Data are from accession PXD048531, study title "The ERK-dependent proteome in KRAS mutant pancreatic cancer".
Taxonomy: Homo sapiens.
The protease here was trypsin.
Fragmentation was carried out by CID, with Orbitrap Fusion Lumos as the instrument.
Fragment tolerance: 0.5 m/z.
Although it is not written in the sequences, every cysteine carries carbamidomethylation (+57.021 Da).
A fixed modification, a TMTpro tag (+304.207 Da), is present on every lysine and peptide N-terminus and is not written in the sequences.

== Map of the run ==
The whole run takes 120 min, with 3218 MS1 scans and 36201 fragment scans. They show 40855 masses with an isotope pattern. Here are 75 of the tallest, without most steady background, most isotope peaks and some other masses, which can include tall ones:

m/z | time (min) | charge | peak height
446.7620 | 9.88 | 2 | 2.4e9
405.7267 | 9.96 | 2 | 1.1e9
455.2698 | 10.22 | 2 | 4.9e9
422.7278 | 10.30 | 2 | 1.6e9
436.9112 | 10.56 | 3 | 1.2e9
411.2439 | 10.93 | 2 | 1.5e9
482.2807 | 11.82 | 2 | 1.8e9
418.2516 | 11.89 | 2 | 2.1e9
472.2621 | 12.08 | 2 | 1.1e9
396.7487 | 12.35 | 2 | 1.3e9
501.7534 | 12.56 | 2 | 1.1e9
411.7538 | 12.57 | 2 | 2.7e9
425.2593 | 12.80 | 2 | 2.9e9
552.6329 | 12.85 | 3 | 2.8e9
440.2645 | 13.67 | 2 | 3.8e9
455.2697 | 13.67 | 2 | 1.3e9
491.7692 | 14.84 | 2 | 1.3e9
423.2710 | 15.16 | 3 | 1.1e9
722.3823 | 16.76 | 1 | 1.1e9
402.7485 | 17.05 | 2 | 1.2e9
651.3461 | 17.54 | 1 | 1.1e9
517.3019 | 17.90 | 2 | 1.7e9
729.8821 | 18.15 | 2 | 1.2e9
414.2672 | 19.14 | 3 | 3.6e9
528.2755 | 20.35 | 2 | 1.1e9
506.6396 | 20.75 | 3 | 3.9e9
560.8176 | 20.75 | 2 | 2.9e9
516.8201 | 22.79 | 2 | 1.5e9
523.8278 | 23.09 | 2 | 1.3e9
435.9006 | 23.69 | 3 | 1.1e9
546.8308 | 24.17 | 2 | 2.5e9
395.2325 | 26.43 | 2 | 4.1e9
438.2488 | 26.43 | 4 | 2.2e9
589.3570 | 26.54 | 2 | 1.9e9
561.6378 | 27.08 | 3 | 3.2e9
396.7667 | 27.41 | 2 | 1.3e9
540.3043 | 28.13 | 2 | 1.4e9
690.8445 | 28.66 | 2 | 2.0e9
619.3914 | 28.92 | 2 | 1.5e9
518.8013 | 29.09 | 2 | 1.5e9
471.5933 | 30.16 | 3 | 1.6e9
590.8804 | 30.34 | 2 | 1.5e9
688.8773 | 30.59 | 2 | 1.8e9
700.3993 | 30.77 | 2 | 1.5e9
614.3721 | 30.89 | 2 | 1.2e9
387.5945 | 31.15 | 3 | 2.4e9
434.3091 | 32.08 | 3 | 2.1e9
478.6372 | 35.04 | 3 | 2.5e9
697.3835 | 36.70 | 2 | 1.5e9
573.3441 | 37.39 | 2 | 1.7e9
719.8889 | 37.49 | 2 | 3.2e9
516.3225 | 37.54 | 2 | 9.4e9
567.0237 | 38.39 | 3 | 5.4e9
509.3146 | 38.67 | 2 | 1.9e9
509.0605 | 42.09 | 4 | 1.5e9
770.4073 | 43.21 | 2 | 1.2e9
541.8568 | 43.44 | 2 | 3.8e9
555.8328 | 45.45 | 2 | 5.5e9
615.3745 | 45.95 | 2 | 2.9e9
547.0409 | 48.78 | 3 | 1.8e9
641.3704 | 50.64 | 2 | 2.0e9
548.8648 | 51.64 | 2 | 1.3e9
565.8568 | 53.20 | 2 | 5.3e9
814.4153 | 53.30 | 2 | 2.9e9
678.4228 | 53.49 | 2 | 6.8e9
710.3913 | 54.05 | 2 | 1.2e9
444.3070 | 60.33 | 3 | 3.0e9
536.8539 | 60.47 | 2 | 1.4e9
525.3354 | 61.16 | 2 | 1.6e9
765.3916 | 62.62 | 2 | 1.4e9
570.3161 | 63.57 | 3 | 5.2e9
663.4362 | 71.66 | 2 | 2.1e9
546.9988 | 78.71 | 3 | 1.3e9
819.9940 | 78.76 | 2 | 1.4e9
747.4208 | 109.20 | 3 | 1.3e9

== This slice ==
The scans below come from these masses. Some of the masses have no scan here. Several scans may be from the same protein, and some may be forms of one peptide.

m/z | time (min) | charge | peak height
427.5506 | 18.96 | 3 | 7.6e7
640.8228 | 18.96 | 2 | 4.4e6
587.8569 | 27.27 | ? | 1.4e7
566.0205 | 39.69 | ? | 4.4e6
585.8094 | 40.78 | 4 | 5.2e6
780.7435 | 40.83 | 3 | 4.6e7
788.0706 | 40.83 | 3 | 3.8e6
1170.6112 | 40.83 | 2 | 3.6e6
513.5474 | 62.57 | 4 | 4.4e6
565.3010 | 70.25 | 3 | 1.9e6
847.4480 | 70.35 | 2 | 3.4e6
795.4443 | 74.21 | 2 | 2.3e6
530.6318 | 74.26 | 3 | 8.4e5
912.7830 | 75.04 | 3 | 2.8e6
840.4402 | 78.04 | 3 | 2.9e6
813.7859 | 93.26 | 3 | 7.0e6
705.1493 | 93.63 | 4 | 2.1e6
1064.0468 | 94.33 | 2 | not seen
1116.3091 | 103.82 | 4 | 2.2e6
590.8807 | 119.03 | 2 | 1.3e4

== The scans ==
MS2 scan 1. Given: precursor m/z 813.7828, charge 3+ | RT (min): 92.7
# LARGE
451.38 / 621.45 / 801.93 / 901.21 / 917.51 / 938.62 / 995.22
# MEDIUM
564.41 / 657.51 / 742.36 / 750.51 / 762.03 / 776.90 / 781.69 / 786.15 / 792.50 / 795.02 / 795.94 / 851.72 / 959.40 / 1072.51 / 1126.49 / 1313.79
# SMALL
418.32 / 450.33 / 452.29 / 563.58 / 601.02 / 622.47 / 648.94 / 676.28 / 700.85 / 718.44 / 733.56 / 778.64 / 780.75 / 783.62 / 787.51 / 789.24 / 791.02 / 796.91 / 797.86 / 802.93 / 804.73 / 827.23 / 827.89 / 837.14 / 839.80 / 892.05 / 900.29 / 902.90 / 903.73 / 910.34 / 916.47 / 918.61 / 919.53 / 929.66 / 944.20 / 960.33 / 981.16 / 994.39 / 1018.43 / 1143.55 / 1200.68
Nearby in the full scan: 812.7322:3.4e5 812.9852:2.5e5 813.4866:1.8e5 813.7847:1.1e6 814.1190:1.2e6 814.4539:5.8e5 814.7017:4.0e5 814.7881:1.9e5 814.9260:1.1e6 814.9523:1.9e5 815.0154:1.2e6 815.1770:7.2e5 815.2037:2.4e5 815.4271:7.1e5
Peak assignments:
* 451.38 = y1 +K
* 564.41 = y2 +L
* 621.45 = y3 +G
* 750.51 = y4 +E
* 938.62 = y6 +ST
* 762.03 = y11^2
* 418.32 = b1 +I
* 718.44 = b4 +NGE
* 917.51 = b6 +AQ
* 1200.68 = b8 +PW
* 601.02 = b8^2
* 1313.79 = b9 +L
* 657.51 = b9^2
* 700.85 = b10^2 +S
* 795.02 = b12^2 +TS
* 995.22 = b16^2
* 733.56 = y4-NH3
* 742.36 = b11-H2O^2
* 786.15 = b12-H2O^2
* 901.21 = b14-H2O^2
* 929.66 = b15-H2O^2
* 452.29 = y1 M+1
* 622.47 = y3 M+1
* 918.61 = b6 M+1
Putative peptide: INGEAQPWLSTSTEGLK 99%
Source protein: Interferon regulatory factor 2-binding protein 2 (IRF2BP2, Q7Z5L9)

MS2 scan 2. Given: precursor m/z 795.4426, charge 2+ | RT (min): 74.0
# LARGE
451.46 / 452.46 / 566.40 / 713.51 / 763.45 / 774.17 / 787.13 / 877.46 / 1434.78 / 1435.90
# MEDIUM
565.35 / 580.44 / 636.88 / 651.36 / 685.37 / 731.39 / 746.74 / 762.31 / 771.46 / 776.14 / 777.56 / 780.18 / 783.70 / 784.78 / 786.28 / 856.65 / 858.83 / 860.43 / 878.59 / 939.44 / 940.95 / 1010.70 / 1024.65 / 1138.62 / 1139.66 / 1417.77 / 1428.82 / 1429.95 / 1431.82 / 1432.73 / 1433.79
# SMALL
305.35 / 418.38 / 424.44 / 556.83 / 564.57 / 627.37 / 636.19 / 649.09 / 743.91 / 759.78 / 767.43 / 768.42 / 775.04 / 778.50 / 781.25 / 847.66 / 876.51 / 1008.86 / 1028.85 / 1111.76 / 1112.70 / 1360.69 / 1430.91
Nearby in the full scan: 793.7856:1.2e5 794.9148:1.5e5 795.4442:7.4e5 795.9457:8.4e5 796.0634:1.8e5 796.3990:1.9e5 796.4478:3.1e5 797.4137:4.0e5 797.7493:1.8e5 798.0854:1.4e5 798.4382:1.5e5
Peak assignments:
* 451.46 = y1 +K
* 580.44 = y2 +E
* 651.36 = y3 +A
* 877.46 = y5 +PE
* 1024.65 = y6 +F
* 1138.62 = y7 +N
* 566.40 = b2 +FN
* 713.51 = b3 +F
* 939.44 = b5 +PE
* 1010.70 = b6 +A
* 1139.66 = b7 +E
* 763.45 = y4-NH3
* 424.44 = a1
* 685.37 = a3
* 878.59 = y5 M+1
Putative peptide: FNFPEAEK 99%
Source protein: TBC1 domain family member 8 (TBC1D8, O95759)

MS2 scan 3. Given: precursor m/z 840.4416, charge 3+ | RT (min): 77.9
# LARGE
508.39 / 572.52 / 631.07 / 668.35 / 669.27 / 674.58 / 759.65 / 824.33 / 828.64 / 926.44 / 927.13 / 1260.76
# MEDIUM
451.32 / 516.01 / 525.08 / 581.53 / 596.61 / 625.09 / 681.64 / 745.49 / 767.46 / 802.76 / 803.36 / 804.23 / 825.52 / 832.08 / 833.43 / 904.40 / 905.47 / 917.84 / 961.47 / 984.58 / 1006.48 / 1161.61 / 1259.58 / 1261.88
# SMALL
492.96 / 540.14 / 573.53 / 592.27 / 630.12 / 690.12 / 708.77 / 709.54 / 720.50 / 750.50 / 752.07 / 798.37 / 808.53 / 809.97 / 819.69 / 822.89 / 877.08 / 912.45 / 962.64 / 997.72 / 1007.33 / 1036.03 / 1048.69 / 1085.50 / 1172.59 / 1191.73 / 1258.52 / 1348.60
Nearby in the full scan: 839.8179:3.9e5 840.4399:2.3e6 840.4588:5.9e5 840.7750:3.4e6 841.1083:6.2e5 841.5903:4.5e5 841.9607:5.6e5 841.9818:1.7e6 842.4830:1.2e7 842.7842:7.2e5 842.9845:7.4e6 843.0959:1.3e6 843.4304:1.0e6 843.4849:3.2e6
Peak assignments:
* 451.32 = y1 +K
* 508.39 = y2 +G
* 668.35 = y3 +C
* 767.46 = y4 +V
* 824.33 = y5 +G
* 984.58 = y6 +C
* 492.96 = y6^2
* 1085.50 = y7 +T
* 1172.59 = y8 +S
* 1259.58 = y9 +S
* 808.53 = y13^2
* 720.50 = b4
* 833.43 = b5 +L
* 904.40 = b6 +A
* 961.47 = b7 +G
* 1161.61 = b9 +SL
* 581.53 = b9^2
* 1260.76 = b10 +V
* 631.07 = b10^2
* 674.58 = b11^2 +S
* 877.08 = b15^2
* 926.44 = b16^2 +V
* 1006.48 = b17^2 +C
* 750.50 = y4-NH3
* 572.52 = b9-H2O^2
* 708.77 = b12-H2O^2
* 759.65 = b13-H2O^2
* 997.72 = b17-H2O^2
* 669.27 = y3 M+1
* 825.52 = y5 M+1
* 1261.88 = b10 M+1
Putative peptide: TDQALAGSLVSSTCGVCGK 99%
Source protein: MICAL-like protein 2 (MICALL2, Q8IY33)

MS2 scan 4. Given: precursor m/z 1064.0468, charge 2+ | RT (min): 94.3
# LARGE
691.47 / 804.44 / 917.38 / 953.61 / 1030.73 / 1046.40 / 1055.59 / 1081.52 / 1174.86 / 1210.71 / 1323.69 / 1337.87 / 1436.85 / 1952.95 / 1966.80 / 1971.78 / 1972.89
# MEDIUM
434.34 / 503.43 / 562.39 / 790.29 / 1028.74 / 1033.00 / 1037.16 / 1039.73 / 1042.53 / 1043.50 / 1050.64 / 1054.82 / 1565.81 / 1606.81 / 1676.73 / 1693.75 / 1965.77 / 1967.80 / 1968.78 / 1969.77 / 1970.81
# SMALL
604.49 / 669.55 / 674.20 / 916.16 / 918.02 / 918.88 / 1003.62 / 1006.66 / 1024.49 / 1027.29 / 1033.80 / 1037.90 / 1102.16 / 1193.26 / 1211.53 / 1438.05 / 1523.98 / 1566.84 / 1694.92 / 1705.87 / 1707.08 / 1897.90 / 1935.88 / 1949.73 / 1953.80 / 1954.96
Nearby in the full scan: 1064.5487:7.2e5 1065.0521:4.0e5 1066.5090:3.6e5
Peak assignments:
* 503.43 = y4
* 604.49 = y5 +T
* 790.29 = y7 +VS
* 953.61 = y8 +Y
* 1081.52 = y9 +Q
* 1210.71 = y10 +E
* 1323.69 = y11 +L
* 1565.81 = y13 +EL
* 1693.75 = y14 +Q
* 434.34 = b1 +E
* 562.39 = b2 +Q
* 804.44 = b4 +EL
* 917.38 = b5 +L
* 1046.40 = b6 +E
* 1174.86 = b7 +Q
* 1337.87 = b8 +Y
* 1523.98 = b10 +VS
* 1952.95 = b14
* 1676.73 = y14-NH3
* 1028.74 = b6-H2O
* 1606.81 = b11-H2O
* 1705.87 = b12-H2O
* 1935.88 = b14-NH3
* 691.47 = y6 or b3
* 1436.85 = y12 or b9
* 1211.53 = y10 M+1
* 1566.84 = y13 M+1
* 1694.92 = y14 M+1
* 1953.80 = b14 M+1
Putative peptide: EQELLEQYVSTVNDR 99%
Source protein: MICAL-like protein 2 (MICALL2, Q8IY33)

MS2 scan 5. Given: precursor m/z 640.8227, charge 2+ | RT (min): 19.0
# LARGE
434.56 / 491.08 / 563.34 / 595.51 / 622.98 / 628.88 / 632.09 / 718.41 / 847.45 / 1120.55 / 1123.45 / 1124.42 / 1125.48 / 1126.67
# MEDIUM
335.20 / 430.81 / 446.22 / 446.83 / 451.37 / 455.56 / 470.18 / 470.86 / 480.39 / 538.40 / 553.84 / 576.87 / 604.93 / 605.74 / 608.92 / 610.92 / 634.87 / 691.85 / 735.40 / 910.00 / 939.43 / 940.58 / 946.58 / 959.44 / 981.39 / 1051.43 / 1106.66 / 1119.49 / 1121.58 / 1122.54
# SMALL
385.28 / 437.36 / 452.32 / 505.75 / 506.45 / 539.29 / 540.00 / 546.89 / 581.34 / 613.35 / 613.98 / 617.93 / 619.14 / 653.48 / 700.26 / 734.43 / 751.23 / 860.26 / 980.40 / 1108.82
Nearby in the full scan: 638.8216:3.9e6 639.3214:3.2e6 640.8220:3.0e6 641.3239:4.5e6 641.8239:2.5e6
Peak assignments:
* 581.34 = y4
* 718.41 = y5 +H
* 847.45 = y6 +E
* 563.34 = b2 +EE
* 700.26 = b3 +H
* 959.44 = b5 +CV
* 1106.66 = b6 +F
* 632.09 = precursor-H2O^2
Putative peptide: EEHCVFR 95%
Source protein: Kinesin-like protein KIF1A (KIF1A, Q12756)

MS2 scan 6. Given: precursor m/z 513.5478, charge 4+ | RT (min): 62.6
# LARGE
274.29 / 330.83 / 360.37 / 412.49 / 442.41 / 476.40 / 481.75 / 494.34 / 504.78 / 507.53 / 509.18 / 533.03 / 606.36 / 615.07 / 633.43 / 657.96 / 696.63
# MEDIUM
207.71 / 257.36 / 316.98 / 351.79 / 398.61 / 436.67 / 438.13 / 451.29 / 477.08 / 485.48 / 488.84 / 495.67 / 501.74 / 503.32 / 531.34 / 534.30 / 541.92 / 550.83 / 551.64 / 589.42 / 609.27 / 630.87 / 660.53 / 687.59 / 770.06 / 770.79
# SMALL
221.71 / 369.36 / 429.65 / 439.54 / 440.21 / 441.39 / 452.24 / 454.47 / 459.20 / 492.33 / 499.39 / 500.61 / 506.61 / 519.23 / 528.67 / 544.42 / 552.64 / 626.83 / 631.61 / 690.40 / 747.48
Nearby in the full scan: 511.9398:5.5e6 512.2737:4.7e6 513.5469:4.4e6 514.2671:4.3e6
Peak assignments:
* 451.29 = y1 +K
* 609.27 = y3 +GT
* 369.36 = y4^2 +Q
* 494.34 = y6^2 +IH
* 550.83 = y7^2 +L
* 615.07 = y8^2 +Q
* 696.63 = y9^2 +Y
* 770.06 = y10^2 +F
* 442.41 = b1 +H
* 221.71 = b1^2
* 257.36 = b2^2 +A
* 660.53 = b3 +F
* 330.83 = b3^2
* 412.49 = b4^2 +Y
* 476.40 = b5^2 +Q
* 533.03 = b6^2 +L
* 589.42 = b7^2 +I
* 657.96 = b8^2 +H
* 481.75 = b9^3 +Q
* 534.30 = y2-H2O or b11^3
* 509.18 = precursor-H2O^4
* 452.24 = y1 M+1
Putative peptide: HAFYQLIHQGTK 99%
Source protein: Glucose-6-phosphate isomerase (GPI, P06744)

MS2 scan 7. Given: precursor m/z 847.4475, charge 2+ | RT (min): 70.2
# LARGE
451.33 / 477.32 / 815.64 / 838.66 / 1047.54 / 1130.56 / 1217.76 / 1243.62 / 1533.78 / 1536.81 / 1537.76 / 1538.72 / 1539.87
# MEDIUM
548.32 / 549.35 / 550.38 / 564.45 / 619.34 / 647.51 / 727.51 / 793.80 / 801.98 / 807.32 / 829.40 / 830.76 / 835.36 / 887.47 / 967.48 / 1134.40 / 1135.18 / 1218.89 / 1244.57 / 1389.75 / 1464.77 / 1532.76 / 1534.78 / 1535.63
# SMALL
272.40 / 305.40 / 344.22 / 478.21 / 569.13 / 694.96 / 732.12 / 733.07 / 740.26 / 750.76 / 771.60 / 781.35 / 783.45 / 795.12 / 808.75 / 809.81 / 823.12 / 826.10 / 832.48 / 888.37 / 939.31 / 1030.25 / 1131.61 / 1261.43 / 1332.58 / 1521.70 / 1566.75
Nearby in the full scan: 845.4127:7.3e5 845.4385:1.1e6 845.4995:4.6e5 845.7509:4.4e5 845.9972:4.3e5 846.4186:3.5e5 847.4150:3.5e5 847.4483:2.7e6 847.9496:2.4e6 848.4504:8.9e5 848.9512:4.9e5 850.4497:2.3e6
Peak assignments:
* 451.33 = y1 +K
* 564.45 = y2 +L
* 727.51 = y3 +Y
* 887.47 = y4 +C
* 1047.54 = y5 +C
* 1217.76 = y7 +GL
* 1332.58 = y8 +D
* 477.32 = b2 +GD
* 647.51 = b4 +GL
* 807.32 = b5 +C
* 967.48 = b6 +C
* 1130.56 = b7 +Y
* 1243.62 = b8 +L
* 838.66 = precursor-H2O^2
* 478.21 = b2 M+1
* 888.37 = y4 M+1
* 1131.61 = b7 M+1
* 1218.89 = y7 M+1
* 1244.57 = b8 M+1
Putative peptide: GDGLCCYLK 99%
Source protein: 17S U2 SnRNP complex component HTATSF1 (HTATSF1, O43719)

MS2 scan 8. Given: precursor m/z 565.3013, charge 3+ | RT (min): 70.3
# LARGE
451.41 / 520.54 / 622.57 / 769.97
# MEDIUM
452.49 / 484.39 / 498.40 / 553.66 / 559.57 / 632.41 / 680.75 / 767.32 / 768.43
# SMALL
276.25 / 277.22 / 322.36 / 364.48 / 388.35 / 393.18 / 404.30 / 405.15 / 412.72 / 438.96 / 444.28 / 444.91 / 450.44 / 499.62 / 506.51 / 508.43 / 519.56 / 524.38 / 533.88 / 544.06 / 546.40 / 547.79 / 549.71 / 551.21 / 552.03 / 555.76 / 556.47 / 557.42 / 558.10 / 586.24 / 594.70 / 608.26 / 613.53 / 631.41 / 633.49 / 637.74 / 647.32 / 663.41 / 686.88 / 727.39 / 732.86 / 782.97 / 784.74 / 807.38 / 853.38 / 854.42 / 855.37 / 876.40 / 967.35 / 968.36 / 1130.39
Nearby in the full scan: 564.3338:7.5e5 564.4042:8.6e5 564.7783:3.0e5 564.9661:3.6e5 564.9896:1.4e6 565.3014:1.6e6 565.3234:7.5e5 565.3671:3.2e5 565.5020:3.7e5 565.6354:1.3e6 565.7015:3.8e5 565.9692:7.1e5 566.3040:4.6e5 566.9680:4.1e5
Same neutral mass as scan 7, in a different charge state and at about the same time. Shared peaks include scan 7's b4, b5, b6, b7, y1 and y3.
Peak assignments:
* 451.41 = y1 +K
* 727.39 = y3 +YL
* 444.28 = y4^2 +C
* 524.38 = y5^2 +C
* 647.32 = b4
* 807.38 = b5 +C
* 967.35 = b6 +C
* 484.39 = b6^2
* 1130.39 = b7 +Y
* 622.57 = b8^2 +L
* 546.40 = y2-H2O
* 559.57 = precursor-H2O^3
* 452.49 = y1 M+1
* 968.36 = b6 M+1
Putative peptide: GDGLCCYLK 99%
Source protein: 17S U2 SnRNP complex component HTATSF1 (HTATSF1, O43719)

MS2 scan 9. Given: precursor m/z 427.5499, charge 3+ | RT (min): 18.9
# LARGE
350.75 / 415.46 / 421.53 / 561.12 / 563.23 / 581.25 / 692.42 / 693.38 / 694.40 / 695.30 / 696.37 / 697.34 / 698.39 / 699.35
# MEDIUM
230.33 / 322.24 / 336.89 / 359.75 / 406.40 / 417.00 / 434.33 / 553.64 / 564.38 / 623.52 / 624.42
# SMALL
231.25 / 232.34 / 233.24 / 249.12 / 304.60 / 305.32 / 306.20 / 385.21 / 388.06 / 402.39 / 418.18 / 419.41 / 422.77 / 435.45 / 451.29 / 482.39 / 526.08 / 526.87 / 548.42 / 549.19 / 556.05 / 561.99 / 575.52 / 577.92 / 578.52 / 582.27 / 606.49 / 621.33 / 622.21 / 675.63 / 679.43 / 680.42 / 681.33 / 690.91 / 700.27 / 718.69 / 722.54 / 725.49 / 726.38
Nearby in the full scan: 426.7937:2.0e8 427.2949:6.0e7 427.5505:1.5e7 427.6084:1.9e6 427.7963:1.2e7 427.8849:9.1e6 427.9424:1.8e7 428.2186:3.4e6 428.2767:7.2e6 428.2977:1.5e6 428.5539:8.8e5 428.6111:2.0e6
Peak assignments:
* 322.24 = y2 +FR
* 581.25 = y4 +CV
* 359.75 = y5^2 +H
* 434.33 = b1 +E
* 563.23 = b2 +E
* 350.75 = b3^2 +H
* 553.64 = b6^2 +CVF
* 406.40 = a1
* 435.45 = b1 M+1
* 564.38 = b2 M+1
* 582.27 = y4 M+1
Putative peptide: EEHCVFR 95%
Source protein: Kinesin-like protein KIF1A (KIF1A, Q12756)

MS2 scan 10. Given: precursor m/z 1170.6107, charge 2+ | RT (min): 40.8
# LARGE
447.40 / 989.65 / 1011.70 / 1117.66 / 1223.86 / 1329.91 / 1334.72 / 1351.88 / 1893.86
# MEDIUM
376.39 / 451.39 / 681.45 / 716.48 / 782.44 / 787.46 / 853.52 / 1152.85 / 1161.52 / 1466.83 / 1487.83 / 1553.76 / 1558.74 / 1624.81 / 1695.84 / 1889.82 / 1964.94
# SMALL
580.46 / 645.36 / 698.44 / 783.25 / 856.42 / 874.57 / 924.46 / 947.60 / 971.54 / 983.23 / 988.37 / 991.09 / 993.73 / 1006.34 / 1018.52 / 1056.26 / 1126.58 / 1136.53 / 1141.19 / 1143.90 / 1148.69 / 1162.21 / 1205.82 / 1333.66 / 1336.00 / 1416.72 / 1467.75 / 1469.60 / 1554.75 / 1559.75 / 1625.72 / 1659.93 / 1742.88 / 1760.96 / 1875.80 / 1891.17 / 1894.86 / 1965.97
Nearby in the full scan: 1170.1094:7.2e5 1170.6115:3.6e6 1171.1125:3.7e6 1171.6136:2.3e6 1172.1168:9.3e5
Peak assignments:
* 451.39 = y1 +K
* 580.46 = y2 +E
* 681.45 = y3 +T
* 782.44 = y4 +T
* 853.52 = y5 +A
* 924.46 = y6 +A
* 1011.70 = y7 +S
* 1126.58 = y8 +D
* 1223.86 = y9 +P
* 1351.88 = y10 +Q
* 1466.83 = y11 +D
* 1553.76 = y12 +S
* 1624.81 = y13 +A
* 1695.84 = y14 +A
* 1893.86 = y16 +PT
* 947.60 = y16^2
* 1964.94 = y17 +A
* 983.23 = y17^2
* 376.39 = b1 +A
* 447.40 = b2 +A
* 645.36 = b4 +PT
* 716.48 = b5 +A
* 787.46 = b6 +A
* 874.57 = b7 +S
* 989.65 = b8 +D
* 1117.66 = b9 +Q
* 1329.91 = b11 +PD
* 1416.72 = b12 +S
* 1487.83 = b13 +A
* 1558.74 = b14 +A
* 1659.93 = b15 +T
* 1760.96 = b16 +T
* 1889.82 = b17 +E
* 993.73 = y7-H2O
* 1205.82 = y9-H2O
* 1333.66 = y10-H2O
* 1334.72 = y10-NH3
* 1875.80 = y16-H2O
* 698.44 = b5-H2O
* 856.42 = b7-H2O
* 971.54 = b8-H2O
* 1469.60 = b13-H2O
* 1742.88 = b16-H2O
* 1161.52 = precursor-H2O^2
* 783.25 = y4 M+1
* 1467.75 = y11 M+1
* 1554.75 = y12 M+1
* 1559.75 = b14 M+1
* 1625.72 = y13 M+1
* 1894.86 = y16 M+1
* 1965.97 = y17 M+1
Putative peptide: AAPTAASDQPDSAATTEK 99%
Source protein: Partner of Y14 and mago (PYM1, Q9BRP8)

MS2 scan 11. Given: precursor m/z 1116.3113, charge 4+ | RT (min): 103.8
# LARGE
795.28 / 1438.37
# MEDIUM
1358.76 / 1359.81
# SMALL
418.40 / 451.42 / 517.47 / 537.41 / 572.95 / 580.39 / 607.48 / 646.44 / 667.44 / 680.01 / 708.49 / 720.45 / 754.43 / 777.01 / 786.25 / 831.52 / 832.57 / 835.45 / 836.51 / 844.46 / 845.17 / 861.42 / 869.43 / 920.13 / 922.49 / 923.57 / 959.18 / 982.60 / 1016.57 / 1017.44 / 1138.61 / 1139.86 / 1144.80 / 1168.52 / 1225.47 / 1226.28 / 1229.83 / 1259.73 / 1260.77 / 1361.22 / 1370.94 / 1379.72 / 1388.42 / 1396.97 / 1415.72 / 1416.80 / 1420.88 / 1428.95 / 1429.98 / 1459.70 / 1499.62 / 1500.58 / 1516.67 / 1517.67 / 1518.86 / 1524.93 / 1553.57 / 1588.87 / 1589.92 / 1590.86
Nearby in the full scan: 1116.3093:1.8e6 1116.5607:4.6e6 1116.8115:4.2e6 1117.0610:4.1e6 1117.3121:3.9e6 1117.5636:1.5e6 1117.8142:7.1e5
Peak assignments:
* 451.42 = y1 +K
* 580.39 = y2 +E
* 754.43 = y4 +SS
* 869.43 = y5 +D
* 982.60 = y6 +L
* 1588.87 = y12
* 795.28 = y12^2
* 844.46 = y13^2 +V
* 646.44 = b3 +IVE
* 831.52 = b5 +GQ
* 1016.57 = b7 +GQ
* 1144.80 = b9 +GA
* 1259.73 = b10 +D
* 1358.76 = b11 +V
* 1415.72 = b12 +G
* 832.57 = b5 M+1
* 1017.44 = b7 M+1
* 1260.77 = b10 M+1
* 1359.81 = b11 M+1
* 1416.80 = b12 M+1
* 1589.92 = y12 M+1
Putative peptide: IVEGQGQGADVGPSADEVNNNTCSAVPPEGLLLDSSEK 99%
Source protein: Kinesin-like protein KIF1A (KIF1A, Q12756)

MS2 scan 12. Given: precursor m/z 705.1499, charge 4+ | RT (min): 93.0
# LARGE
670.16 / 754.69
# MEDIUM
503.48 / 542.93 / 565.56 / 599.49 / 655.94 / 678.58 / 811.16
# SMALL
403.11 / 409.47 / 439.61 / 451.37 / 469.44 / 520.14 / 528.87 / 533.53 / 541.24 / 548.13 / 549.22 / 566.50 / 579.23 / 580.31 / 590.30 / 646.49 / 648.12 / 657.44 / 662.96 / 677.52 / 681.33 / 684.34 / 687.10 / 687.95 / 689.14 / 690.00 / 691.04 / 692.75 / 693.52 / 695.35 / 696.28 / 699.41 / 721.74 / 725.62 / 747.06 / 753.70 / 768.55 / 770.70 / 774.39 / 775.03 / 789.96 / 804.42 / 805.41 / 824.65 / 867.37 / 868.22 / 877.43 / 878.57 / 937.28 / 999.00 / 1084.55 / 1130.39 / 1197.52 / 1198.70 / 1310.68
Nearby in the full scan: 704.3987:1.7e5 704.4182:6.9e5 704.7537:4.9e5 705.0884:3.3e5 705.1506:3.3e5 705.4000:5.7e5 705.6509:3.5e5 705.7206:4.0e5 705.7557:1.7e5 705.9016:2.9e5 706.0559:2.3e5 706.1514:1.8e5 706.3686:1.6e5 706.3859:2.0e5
Peak assignments:
* 451.37 = y1 +K
* 754.69 = y10^2
* 503.48 = y10^3
* 811.16 = y11^2 +I
* 541.24 = y11^3
* 565.56 = b2 +M(+15.99)I
* 1084.55 = b6
* 542.93 = b6^2
* 1197.52 = b7 +L
* 599.49 = b7^2
* 1310.68 = b8 +I
* 655.94 = b8^2
* 590.30 = y2-NH3 or b7-H2O^2
* 566.50 = b2 M+1
* 1198.70 = b7 M+1
Putative peptide: M(+15.99)IPCDFLIPVQTQHPIRK 99%
Source protein: Glucose-6-phosphate isomerase (GPI, P06744)

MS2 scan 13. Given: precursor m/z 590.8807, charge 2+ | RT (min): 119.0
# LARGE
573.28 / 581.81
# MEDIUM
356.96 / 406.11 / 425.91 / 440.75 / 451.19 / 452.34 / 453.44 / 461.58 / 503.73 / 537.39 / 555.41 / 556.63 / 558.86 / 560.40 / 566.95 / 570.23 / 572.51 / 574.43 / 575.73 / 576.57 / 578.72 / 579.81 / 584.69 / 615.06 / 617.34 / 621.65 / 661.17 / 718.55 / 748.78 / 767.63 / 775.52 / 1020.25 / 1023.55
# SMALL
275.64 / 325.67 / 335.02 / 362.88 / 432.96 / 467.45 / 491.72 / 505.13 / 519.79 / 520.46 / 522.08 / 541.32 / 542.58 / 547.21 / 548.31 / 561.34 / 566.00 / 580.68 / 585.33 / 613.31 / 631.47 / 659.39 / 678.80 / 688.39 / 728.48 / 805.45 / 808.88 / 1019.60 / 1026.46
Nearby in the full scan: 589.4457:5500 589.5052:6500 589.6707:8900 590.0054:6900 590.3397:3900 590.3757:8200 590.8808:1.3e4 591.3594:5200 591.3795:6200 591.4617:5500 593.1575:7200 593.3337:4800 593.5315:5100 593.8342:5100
Peak assignments: -
Putative peptide: unknown

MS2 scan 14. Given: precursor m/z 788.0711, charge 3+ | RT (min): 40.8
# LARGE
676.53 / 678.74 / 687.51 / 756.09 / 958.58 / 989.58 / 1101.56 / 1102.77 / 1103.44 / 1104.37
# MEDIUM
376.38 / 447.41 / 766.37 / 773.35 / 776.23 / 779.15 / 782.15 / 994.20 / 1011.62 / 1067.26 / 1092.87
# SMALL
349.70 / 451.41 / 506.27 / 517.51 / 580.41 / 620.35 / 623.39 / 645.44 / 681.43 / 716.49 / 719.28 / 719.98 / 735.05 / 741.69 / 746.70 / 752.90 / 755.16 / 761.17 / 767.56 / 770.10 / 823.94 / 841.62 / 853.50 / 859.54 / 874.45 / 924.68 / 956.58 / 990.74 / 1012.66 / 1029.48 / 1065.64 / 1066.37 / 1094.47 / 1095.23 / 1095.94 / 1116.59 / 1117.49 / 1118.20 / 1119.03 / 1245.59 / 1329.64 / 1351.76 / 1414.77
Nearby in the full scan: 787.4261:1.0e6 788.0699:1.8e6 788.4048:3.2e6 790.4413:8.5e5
Against scan 10, the neutral mass is about 21.98 Da heavier. Shared peaks include that scan's b7, b8, y1, y2, y3, y5, y6 and y7. Shifted by that mass, divided by the ion's charge: that scan's b11 to 1351.76, y9 to 1245.59, y16^2 to 958.58, y17^2 to 994.20.
Peak assignments:
* 451.41 = y1 +K
* 580.41 = y2 +E
* 681.43 = y3 +T
* 853.50 = y5 +AT
* 924.68 = y6 +A
* 1011.62 = y7 +S
* 1245.59 = y9 +PD(+21.98)
* 623.39 = y9^2
* 687.51 = y10^2 +Q
* 823.94 = y13^2 +ASD
* 859.54 = y14^2 +A
* 958.58 = y16^2 +PT
* 994.20 = y17^2 +A
* 376.38 = b1 +A
* 447.41 = b2 +A
* 645.44 = b4 +PT
* 716.49 = b5 +A
* 874.45 = b7 +AS
* 989.58 = b8 +D
* 1351.76 = b11 +QPD(+21.98)
* 676.53 = b11^2
* 719.98 = b12^2 +S
* 841.62 = b15^2 +AAT
* 956.58 = b17^2 +TE
* 990.74 = b8 M+1
* 1012.66 = y7 M+1
Putative peptide: AAPTAASDQPDSAATTEK + a sodium ion in place of a proton (+21.982 Da) (site open) 90%
Source protein: Partner of Y14 and mago (PYM1, Q9BRP8)

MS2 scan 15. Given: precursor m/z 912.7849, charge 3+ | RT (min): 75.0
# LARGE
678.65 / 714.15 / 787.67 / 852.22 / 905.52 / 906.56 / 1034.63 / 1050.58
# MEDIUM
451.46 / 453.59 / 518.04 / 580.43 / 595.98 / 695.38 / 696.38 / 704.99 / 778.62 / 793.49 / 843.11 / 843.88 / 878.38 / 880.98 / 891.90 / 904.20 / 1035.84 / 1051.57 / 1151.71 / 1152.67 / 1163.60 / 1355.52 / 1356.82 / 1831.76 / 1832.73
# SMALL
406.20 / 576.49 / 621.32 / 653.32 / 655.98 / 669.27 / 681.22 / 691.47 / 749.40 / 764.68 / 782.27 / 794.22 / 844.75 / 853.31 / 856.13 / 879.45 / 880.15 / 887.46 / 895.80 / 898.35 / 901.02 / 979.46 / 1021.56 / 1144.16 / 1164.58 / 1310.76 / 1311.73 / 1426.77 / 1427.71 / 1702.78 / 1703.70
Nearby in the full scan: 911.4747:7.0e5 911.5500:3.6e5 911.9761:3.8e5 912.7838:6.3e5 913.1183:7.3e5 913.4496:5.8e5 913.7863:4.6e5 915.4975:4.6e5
Peak assignments:
* 451.46 = y1 +K
* 580.43 = y2 +E
* 695.38 = y3 +D
* 905.52 = y5 +PI
* 1034.63 = y6 +E
* 518.04 = y6^2
* 1163.60 = y7 +E
* 1310.76 = y8 +F
* 655.98 = y8^2
* 691.47 = y9^2 +A
* 793.49 = y11^2 +GM(+15.99)
* 621.32 = b3 +MNA
* 749.40 = b4 +Q
* 878.38 = b5 +E
* 979.46 = b6 +T
* 1050.58 = b7 +A
* 576.49 = b8^2 +T
* 1355.52 = b10 +GM(+15.99)
* 678.65 = b10^2
* 1426.77 = b11 +A
* 714.15 = b11^2
* 787.67 = b12^2 +F
* 1702.78 = b13 +E
* 852.22 = b13^2
* 1831.76 = b14 +E
* 1021.56 = b16^2 +PI
* 887.46 = y5-H2O
* 595.98 = b9-H2O^2
* 669.27 = b10-H2O^2
* 704.99 = b11-H2O^2
* 778.62 = b12-H2O^2
* 843.11 = b13-H2O^2
* 696.38 = y3 M+1
* 906.56 = y5 M+1
* 1051.57 = b7 M+1
* 1164.58 = y7 M+1
* 1311.73 = y8 M+1
* 1427.71 = b11 M+1
* 1703.70 = b13 M+1
* 1832.73 = b14 M+1
Putative peptide: MNAQETATGM(+15.99)AFEEPIDEK 99%
Source protein: 17S U2 SnRNP complex component HTATSF1 (HTATSF1, O43719)

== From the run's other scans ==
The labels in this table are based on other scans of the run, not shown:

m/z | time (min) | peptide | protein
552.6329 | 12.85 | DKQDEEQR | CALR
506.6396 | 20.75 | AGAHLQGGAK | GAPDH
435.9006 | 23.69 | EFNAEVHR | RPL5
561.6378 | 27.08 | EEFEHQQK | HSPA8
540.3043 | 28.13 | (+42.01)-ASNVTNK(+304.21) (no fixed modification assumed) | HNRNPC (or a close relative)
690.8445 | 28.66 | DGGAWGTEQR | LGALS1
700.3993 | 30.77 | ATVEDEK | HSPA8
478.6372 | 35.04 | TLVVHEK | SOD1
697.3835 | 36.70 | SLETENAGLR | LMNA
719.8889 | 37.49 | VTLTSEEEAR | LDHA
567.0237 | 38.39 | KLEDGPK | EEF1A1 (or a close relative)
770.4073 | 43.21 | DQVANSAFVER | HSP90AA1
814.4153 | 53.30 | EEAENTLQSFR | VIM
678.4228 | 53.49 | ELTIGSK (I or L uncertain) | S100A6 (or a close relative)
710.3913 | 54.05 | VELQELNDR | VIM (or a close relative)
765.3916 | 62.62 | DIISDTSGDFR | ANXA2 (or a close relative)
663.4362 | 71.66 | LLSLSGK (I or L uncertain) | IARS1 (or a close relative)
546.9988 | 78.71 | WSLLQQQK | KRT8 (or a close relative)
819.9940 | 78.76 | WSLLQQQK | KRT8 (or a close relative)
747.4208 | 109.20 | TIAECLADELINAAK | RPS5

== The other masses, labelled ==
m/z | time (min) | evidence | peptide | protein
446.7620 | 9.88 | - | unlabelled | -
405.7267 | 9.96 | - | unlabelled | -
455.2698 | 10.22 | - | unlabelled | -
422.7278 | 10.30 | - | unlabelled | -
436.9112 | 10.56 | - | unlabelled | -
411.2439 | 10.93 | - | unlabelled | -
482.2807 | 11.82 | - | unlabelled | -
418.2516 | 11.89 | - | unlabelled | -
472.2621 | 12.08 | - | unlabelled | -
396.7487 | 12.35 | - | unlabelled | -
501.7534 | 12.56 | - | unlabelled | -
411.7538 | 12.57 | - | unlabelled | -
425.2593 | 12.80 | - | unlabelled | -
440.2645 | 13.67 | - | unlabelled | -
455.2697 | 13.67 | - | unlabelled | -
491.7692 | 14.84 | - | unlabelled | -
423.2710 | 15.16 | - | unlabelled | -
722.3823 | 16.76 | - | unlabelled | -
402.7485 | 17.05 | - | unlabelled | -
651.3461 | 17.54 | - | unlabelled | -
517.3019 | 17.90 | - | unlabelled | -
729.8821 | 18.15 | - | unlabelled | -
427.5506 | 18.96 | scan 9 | EEHCVFR | KIF1A
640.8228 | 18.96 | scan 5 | EEHCVFR | KIF1A
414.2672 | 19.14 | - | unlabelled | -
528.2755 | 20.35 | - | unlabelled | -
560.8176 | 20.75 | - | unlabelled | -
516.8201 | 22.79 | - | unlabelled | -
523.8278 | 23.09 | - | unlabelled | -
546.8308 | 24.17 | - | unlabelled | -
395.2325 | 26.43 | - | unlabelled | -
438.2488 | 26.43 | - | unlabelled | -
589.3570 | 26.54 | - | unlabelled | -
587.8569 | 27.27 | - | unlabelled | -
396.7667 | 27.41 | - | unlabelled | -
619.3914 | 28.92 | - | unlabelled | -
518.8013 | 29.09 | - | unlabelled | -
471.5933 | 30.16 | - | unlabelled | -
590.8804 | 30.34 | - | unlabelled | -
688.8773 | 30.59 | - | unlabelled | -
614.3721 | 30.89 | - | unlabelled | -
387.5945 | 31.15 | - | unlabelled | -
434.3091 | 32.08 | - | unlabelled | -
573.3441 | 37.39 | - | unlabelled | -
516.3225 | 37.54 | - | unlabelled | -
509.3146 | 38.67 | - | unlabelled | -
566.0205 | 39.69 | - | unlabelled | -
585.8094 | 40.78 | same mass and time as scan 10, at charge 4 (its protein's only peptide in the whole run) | AAPTAASDQPDSAATTEK | PYM1 (rests on one peptide)
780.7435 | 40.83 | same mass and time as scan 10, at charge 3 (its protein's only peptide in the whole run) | AAPTAASDQPDSAATTEK | PYM1 (rests on one peptide)
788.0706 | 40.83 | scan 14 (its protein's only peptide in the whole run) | AAPTAASDQPDSAATTEK and a sodium ion in place of a proton (+21.982 Da), position not fixed by the fragments | PYM1 (rests on one peptide)
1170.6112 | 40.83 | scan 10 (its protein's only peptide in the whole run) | AAPTAASDQPDSAATTEK | PYM1 (rests on one peptide)
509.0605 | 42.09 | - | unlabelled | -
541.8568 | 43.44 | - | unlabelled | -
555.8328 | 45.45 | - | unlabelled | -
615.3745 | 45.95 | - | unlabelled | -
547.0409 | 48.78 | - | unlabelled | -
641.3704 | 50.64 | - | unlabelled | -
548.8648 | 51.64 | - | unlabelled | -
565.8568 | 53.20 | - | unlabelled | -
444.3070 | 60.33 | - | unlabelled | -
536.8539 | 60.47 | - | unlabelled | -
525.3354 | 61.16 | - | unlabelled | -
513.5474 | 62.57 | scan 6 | HAFYQLIHQGTK | GPI
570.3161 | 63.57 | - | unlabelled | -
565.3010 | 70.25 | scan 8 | GDGLCCYLK | HTATSF1
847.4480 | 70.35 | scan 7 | GDGLCCYLK | HTATSF1
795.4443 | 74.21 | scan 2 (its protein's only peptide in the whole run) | FNFPEAEK | TBC1D8 (rests on one peptide)
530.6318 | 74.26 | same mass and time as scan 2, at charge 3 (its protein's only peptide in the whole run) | FNFPEAEK | TBC1D8 (rests on one peptide)
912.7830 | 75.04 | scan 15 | MNAQETATGM(+15.99)AFEEPIDEK | HTATSF1
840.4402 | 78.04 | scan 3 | TDQALAGSLVSSTCGVCGK | MICALL2
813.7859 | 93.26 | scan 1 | INGEAQPWLSTSTEGLK | IRF2BP2
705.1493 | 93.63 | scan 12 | M(+15.99)IPCDFLIPVQTQHPIRK | GPI
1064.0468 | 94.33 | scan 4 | EQELLEQYVSTVNDR | MICALL2
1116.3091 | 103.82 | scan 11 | IVEGQGQGADVGPSADEVNNNTCSAVPPEGLLLDSSEK | KIF1A
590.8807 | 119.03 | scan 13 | unlabelled | -

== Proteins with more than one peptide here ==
- Scans 3 and 4: 2 peptides of MICAL-like protein 2 (MICALL2, Q8IY33). These scans cover residues 175-193 and 837-851 of its 904 residues.
- Scans 5, 9 and 11: 2 peptides of Kinesin-like protein KIF1A (KIF1A, Q12756). These scans cover residues 538-544 and 943-980 of its 1690 residues.
- Scans 6 and 12: 2 peptides of Glucose-6-phosphate isomerase (GPI, P06744). These scans cover residues 389-418 of its 558 residues.
- Scans 7, 8 and 15: 2 peptides of 17S U2 SnRNP complex component HTATSF1 (HTATSF1, O43719). These scans cover residues 182-190 and 411-429 of its 755 residues.